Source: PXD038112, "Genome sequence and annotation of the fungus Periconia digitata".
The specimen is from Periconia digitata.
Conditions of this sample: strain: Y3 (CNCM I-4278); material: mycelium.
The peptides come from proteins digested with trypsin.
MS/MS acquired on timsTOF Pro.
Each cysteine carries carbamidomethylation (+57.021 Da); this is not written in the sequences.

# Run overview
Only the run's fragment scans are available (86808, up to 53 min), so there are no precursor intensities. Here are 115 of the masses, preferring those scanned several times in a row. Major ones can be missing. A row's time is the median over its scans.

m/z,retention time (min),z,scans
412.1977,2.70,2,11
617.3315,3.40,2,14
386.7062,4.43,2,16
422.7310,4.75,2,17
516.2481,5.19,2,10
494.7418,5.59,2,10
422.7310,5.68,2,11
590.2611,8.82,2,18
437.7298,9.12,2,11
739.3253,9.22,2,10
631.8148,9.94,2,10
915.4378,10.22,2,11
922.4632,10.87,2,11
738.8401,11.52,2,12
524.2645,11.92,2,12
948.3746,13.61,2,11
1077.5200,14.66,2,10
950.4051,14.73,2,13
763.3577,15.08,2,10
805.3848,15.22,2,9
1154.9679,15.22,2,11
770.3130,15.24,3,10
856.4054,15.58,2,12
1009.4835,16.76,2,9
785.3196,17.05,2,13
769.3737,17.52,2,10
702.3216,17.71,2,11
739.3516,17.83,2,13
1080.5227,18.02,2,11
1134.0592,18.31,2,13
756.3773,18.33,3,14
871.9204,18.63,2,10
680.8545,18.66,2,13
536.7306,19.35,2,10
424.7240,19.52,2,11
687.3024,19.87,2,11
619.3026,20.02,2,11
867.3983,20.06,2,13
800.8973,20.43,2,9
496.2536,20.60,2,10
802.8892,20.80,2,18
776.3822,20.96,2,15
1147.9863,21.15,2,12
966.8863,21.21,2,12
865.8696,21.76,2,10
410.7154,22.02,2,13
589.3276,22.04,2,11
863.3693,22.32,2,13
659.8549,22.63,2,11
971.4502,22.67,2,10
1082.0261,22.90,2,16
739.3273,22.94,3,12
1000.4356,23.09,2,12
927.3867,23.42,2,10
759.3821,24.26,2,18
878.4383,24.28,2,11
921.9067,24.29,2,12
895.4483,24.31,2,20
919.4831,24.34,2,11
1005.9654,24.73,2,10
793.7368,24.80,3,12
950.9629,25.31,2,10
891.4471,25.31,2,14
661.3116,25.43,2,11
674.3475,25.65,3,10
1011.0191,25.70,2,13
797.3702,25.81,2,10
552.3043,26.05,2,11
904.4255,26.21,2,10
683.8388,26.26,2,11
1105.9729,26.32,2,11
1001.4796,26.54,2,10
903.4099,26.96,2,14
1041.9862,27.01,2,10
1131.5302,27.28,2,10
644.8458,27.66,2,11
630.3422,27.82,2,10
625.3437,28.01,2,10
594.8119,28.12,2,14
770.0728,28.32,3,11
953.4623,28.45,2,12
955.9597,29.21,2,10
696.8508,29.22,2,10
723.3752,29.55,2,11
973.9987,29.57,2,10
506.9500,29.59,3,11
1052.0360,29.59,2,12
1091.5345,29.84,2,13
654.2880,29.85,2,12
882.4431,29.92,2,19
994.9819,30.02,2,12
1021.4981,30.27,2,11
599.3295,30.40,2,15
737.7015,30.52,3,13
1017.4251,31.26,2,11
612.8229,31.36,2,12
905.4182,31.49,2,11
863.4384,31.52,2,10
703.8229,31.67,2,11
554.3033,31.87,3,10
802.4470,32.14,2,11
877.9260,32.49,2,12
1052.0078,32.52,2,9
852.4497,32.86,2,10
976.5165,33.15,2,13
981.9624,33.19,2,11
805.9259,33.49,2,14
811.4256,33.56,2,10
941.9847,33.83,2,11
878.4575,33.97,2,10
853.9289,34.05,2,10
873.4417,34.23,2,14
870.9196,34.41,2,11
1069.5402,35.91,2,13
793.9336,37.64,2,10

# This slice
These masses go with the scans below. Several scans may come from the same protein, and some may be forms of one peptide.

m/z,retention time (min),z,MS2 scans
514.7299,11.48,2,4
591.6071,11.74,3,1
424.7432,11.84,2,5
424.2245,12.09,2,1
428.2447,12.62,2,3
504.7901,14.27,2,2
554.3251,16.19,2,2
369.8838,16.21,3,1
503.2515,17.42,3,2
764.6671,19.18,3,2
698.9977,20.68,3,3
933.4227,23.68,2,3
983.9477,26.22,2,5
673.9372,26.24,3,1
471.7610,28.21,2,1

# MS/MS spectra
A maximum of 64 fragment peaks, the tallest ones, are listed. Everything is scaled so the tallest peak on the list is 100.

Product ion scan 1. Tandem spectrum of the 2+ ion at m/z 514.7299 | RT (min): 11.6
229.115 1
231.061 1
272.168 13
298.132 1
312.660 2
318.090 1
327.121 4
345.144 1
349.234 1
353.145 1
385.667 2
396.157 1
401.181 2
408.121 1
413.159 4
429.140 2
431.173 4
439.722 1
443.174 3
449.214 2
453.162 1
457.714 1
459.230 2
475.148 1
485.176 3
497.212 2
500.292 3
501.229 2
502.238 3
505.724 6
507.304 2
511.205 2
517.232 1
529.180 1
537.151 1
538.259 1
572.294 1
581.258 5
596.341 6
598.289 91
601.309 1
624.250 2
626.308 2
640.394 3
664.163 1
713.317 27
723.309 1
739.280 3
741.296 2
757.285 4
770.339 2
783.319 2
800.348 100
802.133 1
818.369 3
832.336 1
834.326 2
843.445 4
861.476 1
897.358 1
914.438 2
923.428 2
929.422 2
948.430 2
Matched peaks: y2 = 272.168 | y4 = 501.229 | y5 = 598.289 | y6 = 713.317 | y7 = 800.348 | b2 = 229.115 | b4 = 431.173 | b7 = 757.285 | y5-17 = 581.258 | y7-17 = 783.319 | b3-18 = 298.132 | b4-18 = 413.159 | b6-18 = 624.250 | b7-18 = 739.280 | precursor-18^2 = 505.724
Candidate sequences: {"DLSDPNDPR": 0.99}
Source protein: Rho GDP-dissociation inhibitor (PDIGIT_LOCUS1896, A0A9W4U5P2)

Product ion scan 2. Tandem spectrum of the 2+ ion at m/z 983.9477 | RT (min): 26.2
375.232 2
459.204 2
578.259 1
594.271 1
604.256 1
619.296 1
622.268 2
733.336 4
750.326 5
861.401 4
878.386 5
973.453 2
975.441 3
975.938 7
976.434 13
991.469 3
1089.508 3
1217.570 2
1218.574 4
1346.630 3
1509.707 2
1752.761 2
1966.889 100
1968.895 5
Matched peaks: y3 = 375.232 | y5 = 619.296 | y6 = 733.336 | y7 = 861.401 | y8 = 976.434 | y9 = 1089.508 | y10 = 1217.570 | y14 = 1752.761 | b4 = 459.204 | b5 = 622.268 | b6 = 750.326 | b7 = 878.386 | b8 = 991.469 | b5-18 = 604.256 | b8-18 = 973.453 | a5 = 594.271 | precursor-17^2 = 975.441 | precursor = 1966.889
Candidate sequences: {"TLDEYQQLDQNDESLR": 0.99}
Source protein: Rho GDP-dissociation inhibitor (PDIGIT_LOCUS1896, A0A9W4U5P2)

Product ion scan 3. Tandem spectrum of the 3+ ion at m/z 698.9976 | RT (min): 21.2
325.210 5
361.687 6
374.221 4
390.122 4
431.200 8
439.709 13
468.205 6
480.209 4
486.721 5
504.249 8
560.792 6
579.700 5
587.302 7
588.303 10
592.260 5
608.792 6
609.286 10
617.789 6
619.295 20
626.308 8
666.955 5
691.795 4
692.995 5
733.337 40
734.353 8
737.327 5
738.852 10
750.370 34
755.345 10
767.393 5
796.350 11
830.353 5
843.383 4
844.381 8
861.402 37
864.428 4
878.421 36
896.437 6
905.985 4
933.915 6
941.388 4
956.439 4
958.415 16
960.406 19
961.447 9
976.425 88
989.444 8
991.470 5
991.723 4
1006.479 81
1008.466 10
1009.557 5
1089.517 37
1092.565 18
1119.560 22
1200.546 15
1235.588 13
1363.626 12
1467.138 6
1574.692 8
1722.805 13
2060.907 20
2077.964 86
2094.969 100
Against scan 2, the neutral mass is about 128.09 Da heavier. Recurring here: scan 2's y5, y6, y7, y8 and y9. Shifted by that mass: that scan's b4 to 587.302 (b5 here), b5 to 750.370 (b6 here), b6 to 878.421 (b7 here), b7 to 1006.479 (b8 here), b8 to 1119.560 (b9 here).
Matched peaks: y5 = 619.295 | y6 = 733.337 | y7 = 861.402 | y7^2 = 431.200 | y8 = 976.425 | y9 = 1089.517 | y10^2 = 609.286 | b5 = 587.302 | b6 = 750.370 | b7 = 878.421 | b7^2 = 439.709 | b8 = 1006.479 | b9 = 1119.560 | b10^2 = 617.789 | b12^2 = 738.852 | b13^2 = 796.350 | y7-18 = 843.383 | y7-17 = 844.381 | y8-18 = 958.415 | y8-17^2 = 480.209 | y10-17 = 1200.546 | b8-17 = 989.444 | b10-18^2 = 608.792 | b13-17 = 1574.692 | precursor-18^3 = 692.995 | precursor = 2094.969
Candidate sequences: {"KTLDEYQQLDQNDESLR": 0.99}
Source protein: Rho GDP-dissociation inhibitor (PDIGIT_LOCUS1896, A0A9W4U5P2)

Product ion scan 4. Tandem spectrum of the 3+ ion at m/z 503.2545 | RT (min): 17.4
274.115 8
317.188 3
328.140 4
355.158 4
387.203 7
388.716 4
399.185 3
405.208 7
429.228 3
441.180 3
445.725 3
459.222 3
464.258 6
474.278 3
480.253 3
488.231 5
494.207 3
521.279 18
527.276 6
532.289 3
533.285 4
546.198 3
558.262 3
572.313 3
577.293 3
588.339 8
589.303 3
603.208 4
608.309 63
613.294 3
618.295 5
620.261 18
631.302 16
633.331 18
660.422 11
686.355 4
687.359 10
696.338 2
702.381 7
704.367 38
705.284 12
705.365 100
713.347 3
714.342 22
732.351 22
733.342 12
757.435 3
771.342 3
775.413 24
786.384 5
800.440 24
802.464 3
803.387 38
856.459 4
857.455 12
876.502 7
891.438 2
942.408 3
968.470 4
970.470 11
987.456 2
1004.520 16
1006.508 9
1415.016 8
Matched peaks: y3 = 317.188 | y4 = 464.258 | y5 = 521.279 | y6 = 608.309 | y7 = 705.365 | b3 = 405.208 | b5 = 631.302 | b6 = 732.351 | b7 = 803.387 | b9 = 987.456 | y7-18 = 687.359 | b3-18 = 387.203 | b5-18 = 613.294 | b6-18 = 714.342 | internal PETA = 399.185
Candidate sequences: {"KFEPETAPSGFAAR": 0.99}
Source protein: Rho GDP-dissociation inhibitor (PDIGIT_LOCUS1896, A0A9W4U5P2)

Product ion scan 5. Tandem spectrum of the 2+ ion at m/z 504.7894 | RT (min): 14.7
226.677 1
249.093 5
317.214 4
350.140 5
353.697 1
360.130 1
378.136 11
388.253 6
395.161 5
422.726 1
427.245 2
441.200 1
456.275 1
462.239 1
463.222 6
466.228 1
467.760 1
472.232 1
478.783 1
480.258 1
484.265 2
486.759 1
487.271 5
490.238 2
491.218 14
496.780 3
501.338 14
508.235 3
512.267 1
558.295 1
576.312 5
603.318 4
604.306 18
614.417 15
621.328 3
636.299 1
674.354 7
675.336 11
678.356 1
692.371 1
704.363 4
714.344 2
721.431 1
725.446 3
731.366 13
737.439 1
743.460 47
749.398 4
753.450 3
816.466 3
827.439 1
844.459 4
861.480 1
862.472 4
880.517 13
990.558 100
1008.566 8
Matched peaks: y3 = 317.214 | y4 = 388.253 | y5 = 501.338 | y6 = 614.417 | y7 = 743.460 | y8 = 880.517 | b3 = 395.161 | b5 = 621.328 | b6 = 692.371 | b7 = 749.398 | b8 = 862.472 | y7-18 = 725.446 | b2-17 = 249.093 | b3-17 = 378.136 | b4-18 = 490.238 | b4-17 = 491.218 | b5-18 = 603.318 | b5-17 = 604.306 | b6-18 = 674.354 | b6-17 = 675.336 | b7-18 = 731.366 | b8-18 = 844.459 | b8-18^2 = 422.726
Candidate sequences: {"QHEILAGLK": 0.99}
Source protein: Rho GDP-dissociation inhibitor (PDIGIT_LOCUS1896, A0A9W4U5P2)

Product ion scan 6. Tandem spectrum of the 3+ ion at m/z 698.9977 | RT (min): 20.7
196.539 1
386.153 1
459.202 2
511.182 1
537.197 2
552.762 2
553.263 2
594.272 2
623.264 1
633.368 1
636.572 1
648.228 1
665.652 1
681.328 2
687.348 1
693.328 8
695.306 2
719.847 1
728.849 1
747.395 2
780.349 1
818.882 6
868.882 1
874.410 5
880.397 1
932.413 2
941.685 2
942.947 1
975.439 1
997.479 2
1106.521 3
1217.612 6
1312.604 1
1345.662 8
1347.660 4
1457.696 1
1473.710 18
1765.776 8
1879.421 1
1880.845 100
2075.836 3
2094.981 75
Against scan 2, this peptide measures about 128.09 Da heavier. The peaks in common include that scan's b4. Shifted by that mass: that scan's y5 to 747.395 (y6 here), y9 to 1217.612 (y10 here), y10 to 1345.662 (y11 here), y14 to 1880.845 (y15 here).
Matched peaks: y6 = 747.395 | y9^2 = 552.762 | y10 = 1217.612 | y11 = 1345.662 | y12 = 1473.710 | y13^2 = 818.882 | y15 = 1880.845 | y16^2 = 997.479 | b4 = 459.202 | b9 = 1106.521 | y12-17^2 = 728.849 | y14-18^2 = 874.410 | y15-17^2 = 932.413 | precursor-17^3 = 693.328 | precursor = 2094.981 | y9^2 13C = 553.263
Candidate sequences: {"TLDEYQQLDQNDESLRK": 0.99}
Source protein: Rho GDP-dissociation inhibitor (PDIGIT_LOCUS1896, A0A9W4U5P2)

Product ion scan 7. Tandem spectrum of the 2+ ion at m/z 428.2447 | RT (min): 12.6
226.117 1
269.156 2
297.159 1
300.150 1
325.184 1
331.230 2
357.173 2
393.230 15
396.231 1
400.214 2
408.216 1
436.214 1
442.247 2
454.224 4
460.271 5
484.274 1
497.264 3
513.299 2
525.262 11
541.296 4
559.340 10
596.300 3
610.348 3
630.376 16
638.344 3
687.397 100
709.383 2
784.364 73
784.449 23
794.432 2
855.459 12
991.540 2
Matched peaks: y3 = 331.230 | y4 = 460.271 | y5 = 559.340 | y6 = 630.376 | y7 = 687.397 | y8 = 784.449 | b3 = 226.117 | b6 = 525.262 | b7 = 596.300 | b8 = 709.383 | a6 = 497.264 | internal AVE = 300.150 | internal PGAV = 325.184 | internal GAVE = 357.173 | internal PGAVE = 454.224
Candidate sequences: {"APGAVEALK": 0.99}
Source protein: Rho GDP-dissociation inhibitor (PDIGIT_LOCUS1896, A0A9W4U5P2)

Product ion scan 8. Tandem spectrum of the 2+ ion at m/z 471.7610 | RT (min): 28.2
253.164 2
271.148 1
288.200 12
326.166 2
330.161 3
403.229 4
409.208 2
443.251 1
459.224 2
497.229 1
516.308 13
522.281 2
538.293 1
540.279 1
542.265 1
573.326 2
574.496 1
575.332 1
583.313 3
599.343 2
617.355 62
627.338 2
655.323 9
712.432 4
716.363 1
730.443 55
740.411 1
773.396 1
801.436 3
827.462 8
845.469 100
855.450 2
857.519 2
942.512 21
Matched peaks: y2 = 288.200 | y3 = 403.229 | y4 = 516.308 | y5 = 617.355 | y6 = 730.443 | y7 = 845.469 | b3 = 326.166 | b6 = 655.323 | y5-18 = 599.343 | y6-18 = 712.432 | y7-18 = 827.462 | b4-18 = 409.208 | b5-18 = 522.281 | precursor = 942.512 | internal DIT = 330.161
Candidate sequences: {"PDITIDLR": 0.99}
Source protein: Rho GDP-dissociation inhibitor (PDIGIT_LOCUS1896, A0A9W4U5P2)

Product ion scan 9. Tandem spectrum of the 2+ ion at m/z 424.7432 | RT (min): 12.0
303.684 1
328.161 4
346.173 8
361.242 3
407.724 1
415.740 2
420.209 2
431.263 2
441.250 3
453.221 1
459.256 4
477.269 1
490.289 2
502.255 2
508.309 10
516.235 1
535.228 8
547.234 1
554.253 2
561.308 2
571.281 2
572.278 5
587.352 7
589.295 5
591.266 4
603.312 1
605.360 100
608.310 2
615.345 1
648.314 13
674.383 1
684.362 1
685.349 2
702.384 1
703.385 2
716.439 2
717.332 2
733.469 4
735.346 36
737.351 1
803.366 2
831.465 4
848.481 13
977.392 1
Matched peaks: y3 = 361.242 | y4 = 508.309 | y5 = 605.360 | b5 = 589.295 | b6 = 702.384 | y5-18 = 587.352 | y6-17 = 716.439 | b5-18 = 571.281 | b5-17 = 572.278 | b6-18 = 684.362 | b6-17 = 685.349 | a6 = 674.383 | precursor-18^2 = 415.740 | precursor = 848.481 | internal PFT-18 = 328.161 | internal PFT = 346.173 | internal PFTI = 459.256
Candidate sequences: {"DKPFTIK": 0.99}
Source protein: Rho GDP-dissociation inhibitor (PDIGIT_LOCUS1896, A0A9W4U5P2)

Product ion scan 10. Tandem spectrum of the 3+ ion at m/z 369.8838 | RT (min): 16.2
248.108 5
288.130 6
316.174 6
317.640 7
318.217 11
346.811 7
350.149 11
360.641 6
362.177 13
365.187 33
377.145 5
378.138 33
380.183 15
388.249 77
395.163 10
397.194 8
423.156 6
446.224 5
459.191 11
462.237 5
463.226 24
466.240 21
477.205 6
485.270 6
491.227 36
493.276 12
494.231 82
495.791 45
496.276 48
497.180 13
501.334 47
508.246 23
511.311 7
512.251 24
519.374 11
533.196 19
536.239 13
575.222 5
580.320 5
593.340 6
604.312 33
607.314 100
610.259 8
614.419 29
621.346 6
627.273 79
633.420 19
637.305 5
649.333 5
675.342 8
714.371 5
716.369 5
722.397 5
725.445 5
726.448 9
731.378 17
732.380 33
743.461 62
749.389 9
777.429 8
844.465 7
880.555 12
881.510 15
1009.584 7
Compared with scan 5, the neutral mass is about 99.07 Da heavier. Shared peaks include that scan's y4, y5, y6 and y7. Moved by the same mass: scan 5's b3 to 494.231 (b4 here).
Matched peaks: y4 = 388.249 | y5 = 501.334 | y6 = 614.419 | y7 = 743.461 | b3 = 365.187 | b4 = 494.231 | b5 = 607.314 | y7-18 = 725.445 | y9-18^2 = 495.791 | y9-17^2 = 496.276 | b4-17 = 477.205 | a4 = 466.240 | internal QHE = 395.163 | internal HEIL = 493.276 | internal QHEI = 508.246
Candidate sequences: {"VQHEILAGLK": 0.90}
Source protein: Rho GDP-dissociation inhibitor (PDIGIT_LOCUS1896, A0A9W4U5P2)

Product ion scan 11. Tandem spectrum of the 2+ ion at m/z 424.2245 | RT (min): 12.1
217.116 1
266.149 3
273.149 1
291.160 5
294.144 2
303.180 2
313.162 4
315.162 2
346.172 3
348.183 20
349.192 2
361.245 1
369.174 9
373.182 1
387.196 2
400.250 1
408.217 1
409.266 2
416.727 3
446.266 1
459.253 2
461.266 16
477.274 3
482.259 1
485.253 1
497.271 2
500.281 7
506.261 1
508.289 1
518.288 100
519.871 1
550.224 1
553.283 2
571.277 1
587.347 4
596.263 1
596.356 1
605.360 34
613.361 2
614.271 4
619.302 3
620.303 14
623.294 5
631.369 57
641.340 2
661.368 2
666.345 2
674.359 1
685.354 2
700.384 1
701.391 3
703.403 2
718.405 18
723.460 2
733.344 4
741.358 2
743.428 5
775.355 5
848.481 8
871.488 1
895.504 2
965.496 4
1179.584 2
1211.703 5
Matched peaks: y3 = 291.160 | y4 = 348.183 | y5 = 461.266 | y6 = 518.288 | y7 = 631.369 | y8 = 718.405 | y3-18 = 273.149 | y6-18 = 500.281 | y7-18 = 613.361 | y8-18 = 700.384 | b4-18 = 369.174 | b5-18 = 482.259 | internal GLGS = 315.162
Candidate sequences: {"ESLGLGSGK": 0.99}
Source protein: Rho GDP-dissociation inhibitor (PDIGIT_LOCUS1896, A0A9W4U5P2)

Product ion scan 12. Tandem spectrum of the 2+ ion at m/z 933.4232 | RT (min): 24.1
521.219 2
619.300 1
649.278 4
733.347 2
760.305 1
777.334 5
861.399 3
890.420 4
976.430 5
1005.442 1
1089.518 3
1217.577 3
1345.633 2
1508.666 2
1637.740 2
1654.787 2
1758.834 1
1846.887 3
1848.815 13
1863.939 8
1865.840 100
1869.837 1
Relative to scan 2, this peptide measures about 101.05 Da lighter. Recurring here: that scan's y5, y6, y7, y8, y9 and y10. Moved by the same mass: that scan's b5 to 521.219 (b4 here), b6 to 649.278 (b5 here), b7 to 777.334 (b6 here), b8 to 890.420 (b7 here).
Matched peaks: y5 = 619.300 | y6 = 733.347 | y7 = 861.399 | y8 = 976.430 | y9 = 1089.518 | y10 = 1217.577 | y11 = 1345.633 | y12 = 1508.666 | y13 = 1637.740 | b4 = 521.219 | b5 = 649.278 | b6 = 777.334 | b7 = 890.420 | b8 = 1005.442 | b6-17 = 760.305 | precursor = 1865.840
Candidate sequences: {"LDEYQQLDQNDESLR": 0.99}
Source protein: Rho GDP-dissociation inhibitor (PDIGIT_LOCUS1896, A0A9W4U5P2)

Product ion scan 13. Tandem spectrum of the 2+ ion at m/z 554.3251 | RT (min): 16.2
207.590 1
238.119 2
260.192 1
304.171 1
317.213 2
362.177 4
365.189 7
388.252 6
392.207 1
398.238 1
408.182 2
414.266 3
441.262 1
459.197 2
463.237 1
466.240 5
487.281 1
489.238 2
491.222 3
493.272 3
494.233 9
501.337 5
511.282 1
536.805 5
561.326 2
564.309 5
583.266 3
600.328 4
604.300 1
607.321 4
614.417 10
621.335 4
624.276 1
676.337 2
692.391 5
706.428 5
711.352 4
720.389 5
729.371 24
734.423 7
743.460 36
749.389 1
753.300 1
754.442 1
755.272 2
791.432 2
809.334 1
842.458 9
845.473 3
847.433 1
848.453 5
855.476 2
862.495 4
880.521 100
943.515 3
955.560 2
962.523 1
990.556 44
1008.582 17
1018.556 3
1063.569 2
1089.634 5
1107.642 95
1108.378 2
Same neutral mass as scan 10, in a different charge state and at about the same time. Recurring here: that scan's b3, b4, b5, y4, y5, y6 and y7.
Matched peaks: y2 = 260.192 | y3 = 317.213 | y4 = 388.252 | y5 = 501.337 | y6 = 614.417 | y7 = 743.460 | y8 = 880.521 | y9 = 1008.582 | b3 = 365.189 | b4 = 494.233 | b5 = 607.321 | b6 = 720.389 | b7 = 791.432 | b8 = 848.453 | y8-18 = 862.495 | y9-18 = 990.556 | b9-18 = 943.515 | a4 = 466.240 | precursor = 1107.642 | internal HEIL = 493.272
Candidate sequences: {"VQHEILAGLK": 0.99}
Source protein: Rho GDP-dissociation inhibitor (PDIGIT_LOCUS1896, A0A9W4U5P2)
Further peaks fit a co-eluting peptide: YTIEGEPVAK/2 at m/z 553.79, with y4 = 414.266 | y6 = 600.328 | y7 = 729.371 | y8 = 842.458

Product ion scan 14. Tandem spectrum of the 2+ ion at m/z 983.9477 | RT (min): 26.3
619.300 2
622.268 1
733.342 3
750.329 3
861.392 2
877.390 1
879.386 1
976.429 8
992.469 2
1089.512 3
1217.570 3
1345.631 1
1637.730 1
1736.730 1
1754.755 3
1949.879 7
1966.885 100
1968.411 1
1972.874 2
The same precursor as scan 2 and at about the same time. The peaks in common include scan 2's b5, b6, y5, y6, y7, y8, y9 and y10.
Matched peaks: y5 = 619.300 | y6 = 733.342 | y7 = 861.392 | y8 = 976.429 | y9 = 1089.512 | y10 = 1217.570 | y11 = 1345.631 | y13 = 1637.730 | b5 = 622.268 | b6 = 750.329 | precursor = 1966.885
Candidate sequences: {"TLDEYQQLDQNDESLR": 0.99}
Source protein: Rho GDP-dissociation inhibitor (PDIGIT_LOCUS1896, A0A9W4U5P2)

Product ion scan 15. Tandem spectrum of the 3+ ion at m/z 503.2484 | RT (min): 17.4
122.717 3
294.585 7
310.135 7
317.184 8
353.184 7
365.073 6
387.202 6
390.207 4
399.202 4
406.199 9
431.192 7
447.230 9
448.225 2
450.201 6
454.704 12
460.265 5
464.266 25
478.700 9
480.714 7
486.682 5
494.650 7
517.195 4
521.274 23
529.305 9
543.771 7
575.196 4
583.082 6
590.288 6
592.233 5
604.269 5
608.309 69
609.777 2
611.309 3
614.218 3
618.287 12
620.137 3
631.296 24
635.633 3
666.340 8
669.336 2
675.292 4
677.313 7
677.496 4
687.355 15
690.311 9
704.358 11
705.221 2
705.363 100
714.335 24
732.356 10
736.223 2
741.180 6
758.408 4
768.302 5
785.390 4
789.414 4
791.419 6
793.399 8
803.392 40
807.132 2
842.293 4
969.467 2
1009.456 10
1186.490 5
Same precursor as scan 4 and at about the same time. Shared peaks include scan 4's b5, b6, b7, y4, y5, y6 and y7.
Matched peaks: y4 = 464.266 | y5 = 521.274 | y6 = 608.309 | y7 = 705.363 | y7^2 = 353.184 | b5 = 631.296 | b6 = 732.356 | b7 = 803.392 | y4-17 = 447.230 | y6-18 = 590.288 | y7-18 = 687.355 | y8-18 = 758.408 | y11-17^2 = 543.771 | b3-18 = 387.202 | b6-18 = 714.335 | b7-18 = 785.390 | b9-18 = 969.467 | a6 = 704.358
Candidate sequences: {"KFEPETAPSGFAAR": 0.90}
Source protein: Rho GDP-dissociation inhibitor (PDIGIT_LOCUS1896, A0A9W4U5P2)

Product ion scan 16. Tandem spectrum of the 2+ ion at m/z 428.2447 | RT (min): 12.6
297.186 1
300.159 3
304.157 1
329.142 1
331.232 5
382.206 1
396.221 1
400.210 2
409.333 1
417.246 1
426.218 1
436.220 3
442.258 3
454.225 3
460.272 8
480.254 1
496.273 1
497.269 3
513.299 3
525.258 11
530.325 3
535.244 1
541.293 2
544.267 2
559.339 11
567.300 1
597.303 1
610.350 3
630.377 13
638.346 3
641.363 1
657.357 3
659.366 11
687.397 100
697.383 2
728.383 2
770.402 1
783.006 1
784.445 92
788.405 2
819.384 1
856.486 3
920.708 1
Same precursor as scan 7 and at about the same time. Shared peaks include scan 7's b6, y3, y4, y5, y6, y7 and y8.
Matched peaks: y3 = 331.232 | y4 = 460.272 | y5 = 559.339 | y6 = 630.377 | y7 = 687.397 | y8 = 784.445 | b5 = 396.221 | b6 = 525.258 | y4-18 = 442.258 | a6 = 497.269 | internal PGAVE = 454.225
Candidate sequences: {"APGAVEALK": 0.99}
Source protein: Rho GDP-dissociation inhibitor (PDIGIT_LOCUS1896, A0A9W4U5P2)

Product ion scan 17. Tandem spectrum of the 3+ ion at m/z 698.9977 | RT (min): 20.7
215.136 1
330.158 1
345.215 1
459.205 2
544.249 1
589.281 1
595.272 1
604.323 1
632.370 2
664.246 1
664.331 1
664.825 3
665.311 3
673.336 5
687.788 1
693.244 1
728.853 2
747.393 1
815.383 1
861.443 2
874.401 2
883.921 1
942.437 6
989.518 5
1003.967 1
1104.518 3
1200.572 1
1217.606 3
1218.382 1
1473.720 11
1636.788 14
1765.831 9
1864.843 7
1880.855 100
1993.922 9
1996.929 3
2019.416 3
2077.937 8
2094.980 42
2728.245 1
The same precursor as scan 6 and at about the same time. The peaks in common include that scan's b4, y6, y10, y12 and y15.
Matched peaks: y5 = 632.370 | y6 = 747.393 | y7 = 861.443 | y9 = 1104.518 | y10 = 1217.606 | y11^2 = 673.336 | y12 = 1473.720 | y13 = 1636.788 | y14 = 1765.831 | y14^3 = 589.281 | y15 = 1880.855 | y16 = 1993.922 | b2 = 215.136 | b4 = 459.205 | y9-17^2 = 544.249 | y10-17 = 1200.572 | y11-18^2 = 664.331 | y11-17^2 = 664.825 | y12-17^2 = 728.853 | y14-18^2 = 874.401 | precursor = 2094.980
Candidate sequences: {"TLDEYQQLDQNDESLRK": 0.99}
Source protein: Rho GDP-dissociation inhibitor (PDIGIT_LOCUS1896, A0A9W4U5P2)

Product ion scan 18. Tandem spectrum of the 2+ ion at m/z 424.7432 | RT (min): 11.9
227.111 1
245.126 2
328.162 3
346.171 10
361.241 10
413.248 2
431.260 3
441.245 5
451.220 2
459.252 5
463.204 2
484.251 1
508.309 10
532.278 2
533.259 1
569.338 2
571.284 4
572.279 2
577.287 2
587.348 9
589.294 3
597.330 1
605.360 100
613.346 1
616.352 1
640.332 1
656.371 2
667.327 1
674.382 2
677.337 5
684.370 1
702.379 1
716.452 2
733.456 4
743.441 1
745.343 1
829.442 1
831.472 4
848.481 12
Same precursor as scan 9 and at about the same time. The peaks in common include scan 9's b5, b6, y3, y4 and y5.
Matched peaks: y3 = 361.241 | y4 = 508.309 | y5 = 605.360 | y6 = 733.456 | b5 = 589.294 | b6 = 702.379 | y5-18 = 587.348 | b5-18 = 571.284 | b6-18 = 684.370 | a6 = 674.382 | precursor = 848.481 | internal PF = 245.126 | internal PFT-18 = 328.162 | internal PFT = 346.171
Candidate sequences: {"DKPFTIK": 0.99}
Source protein: Rho GDP-dissociation inhibitor (PDIGIT_LOCUS1896, A0A9W4U5P2)

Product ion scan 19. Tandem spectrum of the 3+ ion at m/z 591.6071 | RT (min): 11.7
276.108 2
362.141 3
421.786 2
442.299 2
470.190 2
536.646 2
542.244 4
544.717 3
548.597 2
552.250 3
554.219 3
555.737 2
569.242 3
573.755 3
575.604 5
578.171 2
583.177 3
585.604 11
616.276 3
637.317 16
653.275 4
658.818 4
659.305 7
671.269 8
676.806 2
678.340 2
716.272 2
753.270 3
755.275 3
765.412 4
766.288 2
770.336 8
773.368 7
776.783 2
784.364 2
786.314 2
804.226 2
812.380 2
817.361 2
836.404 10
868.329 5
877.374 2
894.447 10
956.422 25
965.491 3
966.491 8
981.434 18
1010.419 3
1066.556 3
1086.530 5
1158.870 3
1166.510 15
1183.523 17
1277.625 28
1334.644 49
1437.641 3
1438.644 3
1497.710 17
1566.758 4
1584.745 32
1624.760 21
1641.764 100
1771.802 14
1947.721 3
Matched peaks: y5 = 637.317 | y6 = 765.412 | y7 = 894.447 | y8 = 965.491 | y9 = 1066.556 | y11 = 1277.625 | y12 = 1334.644 | y13 = 1497.710 | y14 = 1584.745 | y15 = 1641.764 | y12-18^2 = 658.818 | y12-17^2 = 659.305 | y14-18 = 1566.758 | y14-17^2 = 784.364 | y15-17 = 1624.760 | y15-18^2 = 812.380 | precursor-18^3 = 585.604
Candidate sequences: {"MGSYGPNTAEKPTYEK": 0.99}
Source protein: Rho GDP-dissociation inhibitor (PDIGIT_LOCUS1896, A0A9W4U5P2)

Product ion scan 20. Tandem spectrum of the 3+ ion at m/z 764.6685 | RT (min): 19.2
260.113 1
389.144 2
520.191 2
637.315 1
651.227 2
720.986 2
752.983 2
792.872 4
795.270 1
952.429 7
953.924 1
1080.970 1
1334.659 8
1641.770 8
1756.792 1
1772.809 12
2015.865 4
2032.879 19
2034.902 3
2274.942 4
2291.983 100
Against scan 19, the neutral mass is about 519.18 Da heavier. Recurring here: scan 19's y5, y12 and y15.
Matched peaks: y5 = 637.315 | y12 = 1334.659 | y14^2 = 792.872 | y15 = 1641.770 | y16 = 1772.809 | y17^2 = 952.429 | y18 = 2032.879 | y19^2 = 1080.970 | y19^3 = 720.986 | b3 = 389.144 | b4 = 520.191 | b5 = 651.227 | b7 = 795.270 | y18-17 = 2015.865 | precursor = 2291.983
Candidate sequences: {"MQEMMGSYGPNTAEKPTYEK": 0.90}
Source protein: Rho GDP-dissociation inhibitor (PDIGIT_LOCUS1896, A0A9W4U5P2)

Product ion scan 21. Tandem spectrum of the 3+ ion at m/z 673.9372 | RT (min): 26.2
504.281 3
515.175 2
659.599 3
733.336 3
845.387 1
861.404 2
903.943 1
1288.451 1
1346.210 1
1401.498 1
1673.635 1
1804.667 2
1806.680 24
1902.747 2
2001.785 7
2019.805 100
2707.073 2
Matched peaks: y4 = 504.281 | y6 = 733.336 | y7 = 861.404 | y8^2 = 515.175 | b11 = 1401.498 | y13-17 = 1673.635 | precursor = 2019.805
Candidate sequences: {"TLDEYQQLDQNDESLR with an iron(III) ion in place of three protons (+52.911 Da) (unlocalised)": 0.40}
Source protein: Rho GDP-dissociation inhibitor (PDIGIT_LOCUS1896, A0A9W4U5P2), if the peptide is right

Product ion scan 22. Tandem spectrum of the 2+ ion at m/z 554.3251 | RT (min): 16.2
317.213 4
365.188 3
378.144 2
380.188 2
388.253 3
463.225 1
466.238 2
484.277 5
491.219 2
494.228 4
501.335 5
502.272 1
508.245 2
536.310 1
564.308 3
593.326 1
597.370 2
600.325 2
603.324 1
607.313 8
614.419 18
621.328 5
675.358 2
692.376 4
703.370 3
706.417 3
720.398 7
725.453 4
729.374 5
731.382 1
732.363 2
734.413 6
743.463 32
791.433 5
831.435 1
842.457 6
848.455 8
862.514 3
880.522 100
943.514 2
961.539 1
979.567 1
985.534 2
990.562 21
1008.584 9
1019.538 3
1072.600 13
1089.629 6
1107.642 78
The same precursor as scan 13 and at about the same time. Recurring here: scan 13's b8, y3, y4, y5, y6, y7, y8 and y9.
Matched peaks: y3 = 317.213 | y4 = 388.253 | y5 = 501.335 | y6 = 614.419 | y7 = 743.463 | y8 = 880.522 | y9 = 1008.584 | b3 = 365.188 | b4 = 494.228 | b5 = 607.313 | b6 = 720.398 | b7 = 791.433 | b8 = 848.455 | b9 = 961.539 | y7-18 = 725.453 | y8-18 = 862.514 | y9-18 = 990.562 | b6-17 = 703.370 | b8-17 = 831.435 | b9-18 = 943.514 | a4 = 466.238 | precursor = 1107.642 | internal HEI = 380.188 | internal QHEI = 508.245
Candidate sequences: {"VQHEILAGLK": 0.99}
Source protein: Rho GDP-dissociation inhibitor (PDIGIT_LOCUS1896, A0A9W4U5P2)

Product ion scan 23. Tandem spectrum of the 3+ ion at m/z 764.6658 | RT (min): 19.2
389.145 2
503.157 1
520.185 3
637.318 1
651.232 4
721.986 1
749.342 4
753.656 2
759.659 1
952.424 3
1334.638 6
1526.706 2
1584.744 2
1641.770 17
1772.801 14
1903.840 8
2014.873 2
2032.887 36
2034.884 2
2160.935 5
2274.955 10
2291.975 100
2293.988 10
The same precursor as scan 20 and at about the same time. Shared peaks include that scan's b4, b5, y5, y12, y15, y16, y17^2 and y18.
Matched peaks: y5 = 637.318 | y12 = 1334.638 | y14 = 1584.744 | y15 = 1641.770 | y16 = 1772.801 | y17 = 1903.840 | y17^2 = 952.424 | y18 = 2032.887 | y19 = 2160.935 | b3 = 389.145 | b4 = 520.185 | b5 = 651.232 | y18-18 = 2014.873 | b4-17 = 503.157 | precursor = 2291.975
Candidate sequences: {"MQEMMGSYGPNTAEKPTYEK": 0.90}
Source protein: Rho GDP-dissociation inhibitor (PDIGIT_LOCUS1896, A0A9W4U5P2)

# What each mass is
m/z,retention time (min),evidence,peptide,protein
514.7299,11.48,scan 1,DLSDPNDPR,Rho GDP-dissociation inhibitor (A0A9W4U5P2)
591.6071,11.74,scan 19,MGSYGPNTAEKPTYEK,Rho GDP-dissociation inhibitor (A0A9W4U5P2)
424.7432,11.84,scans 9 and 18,DKPFTIK,Rho GDP-dissociation inhibitor (A0A9W4U5P2)
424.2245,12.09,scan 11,ESLGLGSGK,Rho GDP-dissociation inhibitor (A0A9W4U5P2)
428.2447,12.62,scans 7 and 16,APGAVEALK,Rho GDP-dissociation inhibitor (A0A9W4U5P2)
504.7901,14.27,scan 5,QHEILAGLK,Rho GDP-dissociation inhibitor (A0A9W4U5P2)
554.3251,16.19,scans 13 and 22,VQHEILAGLK,Rho GDP-dissociation inhibitor (A0A9W4U5P2)
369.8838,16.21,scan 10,VQHEILAGLK,Rho GDP-dissociation inhibitor (A0A9W4U5P2)
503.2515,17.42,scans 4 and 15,KFEPETAPSGFAAR,Rho GDP-dissociation inhibitor (A0A9W4U5P2)
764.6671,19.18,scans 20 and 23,MQEMMGSYGPNTAEKPTYEK,Rho GDP-dissociation inhibitor (A0A9W4U5P2)
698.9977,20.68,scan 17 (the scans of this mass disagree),TLDEYQQLDQNDESLRK,Rho GDP-dissociation inhibitor (A0A9W4U5P2)
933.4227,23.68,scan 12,LDEYQQLDQNDESLR,Rho GDP-dissociation inhibitor (A0A9W4U5P2)
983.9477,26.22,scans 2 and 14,TLDEYQQLDQNDESLR,Rho GDP-dissociation inhibitor (A0A9W4U5P2)
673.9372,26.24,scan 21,"TLDEYQQLDQNDESLR and an iron(III) ion in place of three protons (+52.911 Da), position not fixed by the fragments (only a guess)","Rho GDP-dissociation inhibitor (A0A9W4U5P2), if the peptide is right"
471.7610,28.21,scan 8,PDITIDLR,Rho GDP-dissociation inhibitor (A0A9W4U5P2)

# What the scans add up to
- Scans 1, 2, 3, 4, 5, 6, 7, 8, 9, 10, 11, 12, 13, 14, 15, 16, 17, 18, 19, 20, 22 and 23: 14 peptides of Rho GDP-dissociation inhibitor (PDIGIT_LOCUS1896, A0A9W4U5P2). These scans cover residues 53-70, 73-90, 105-128, 141-150 and 164-197 of its 227 residues. Scan 21 may belong here too.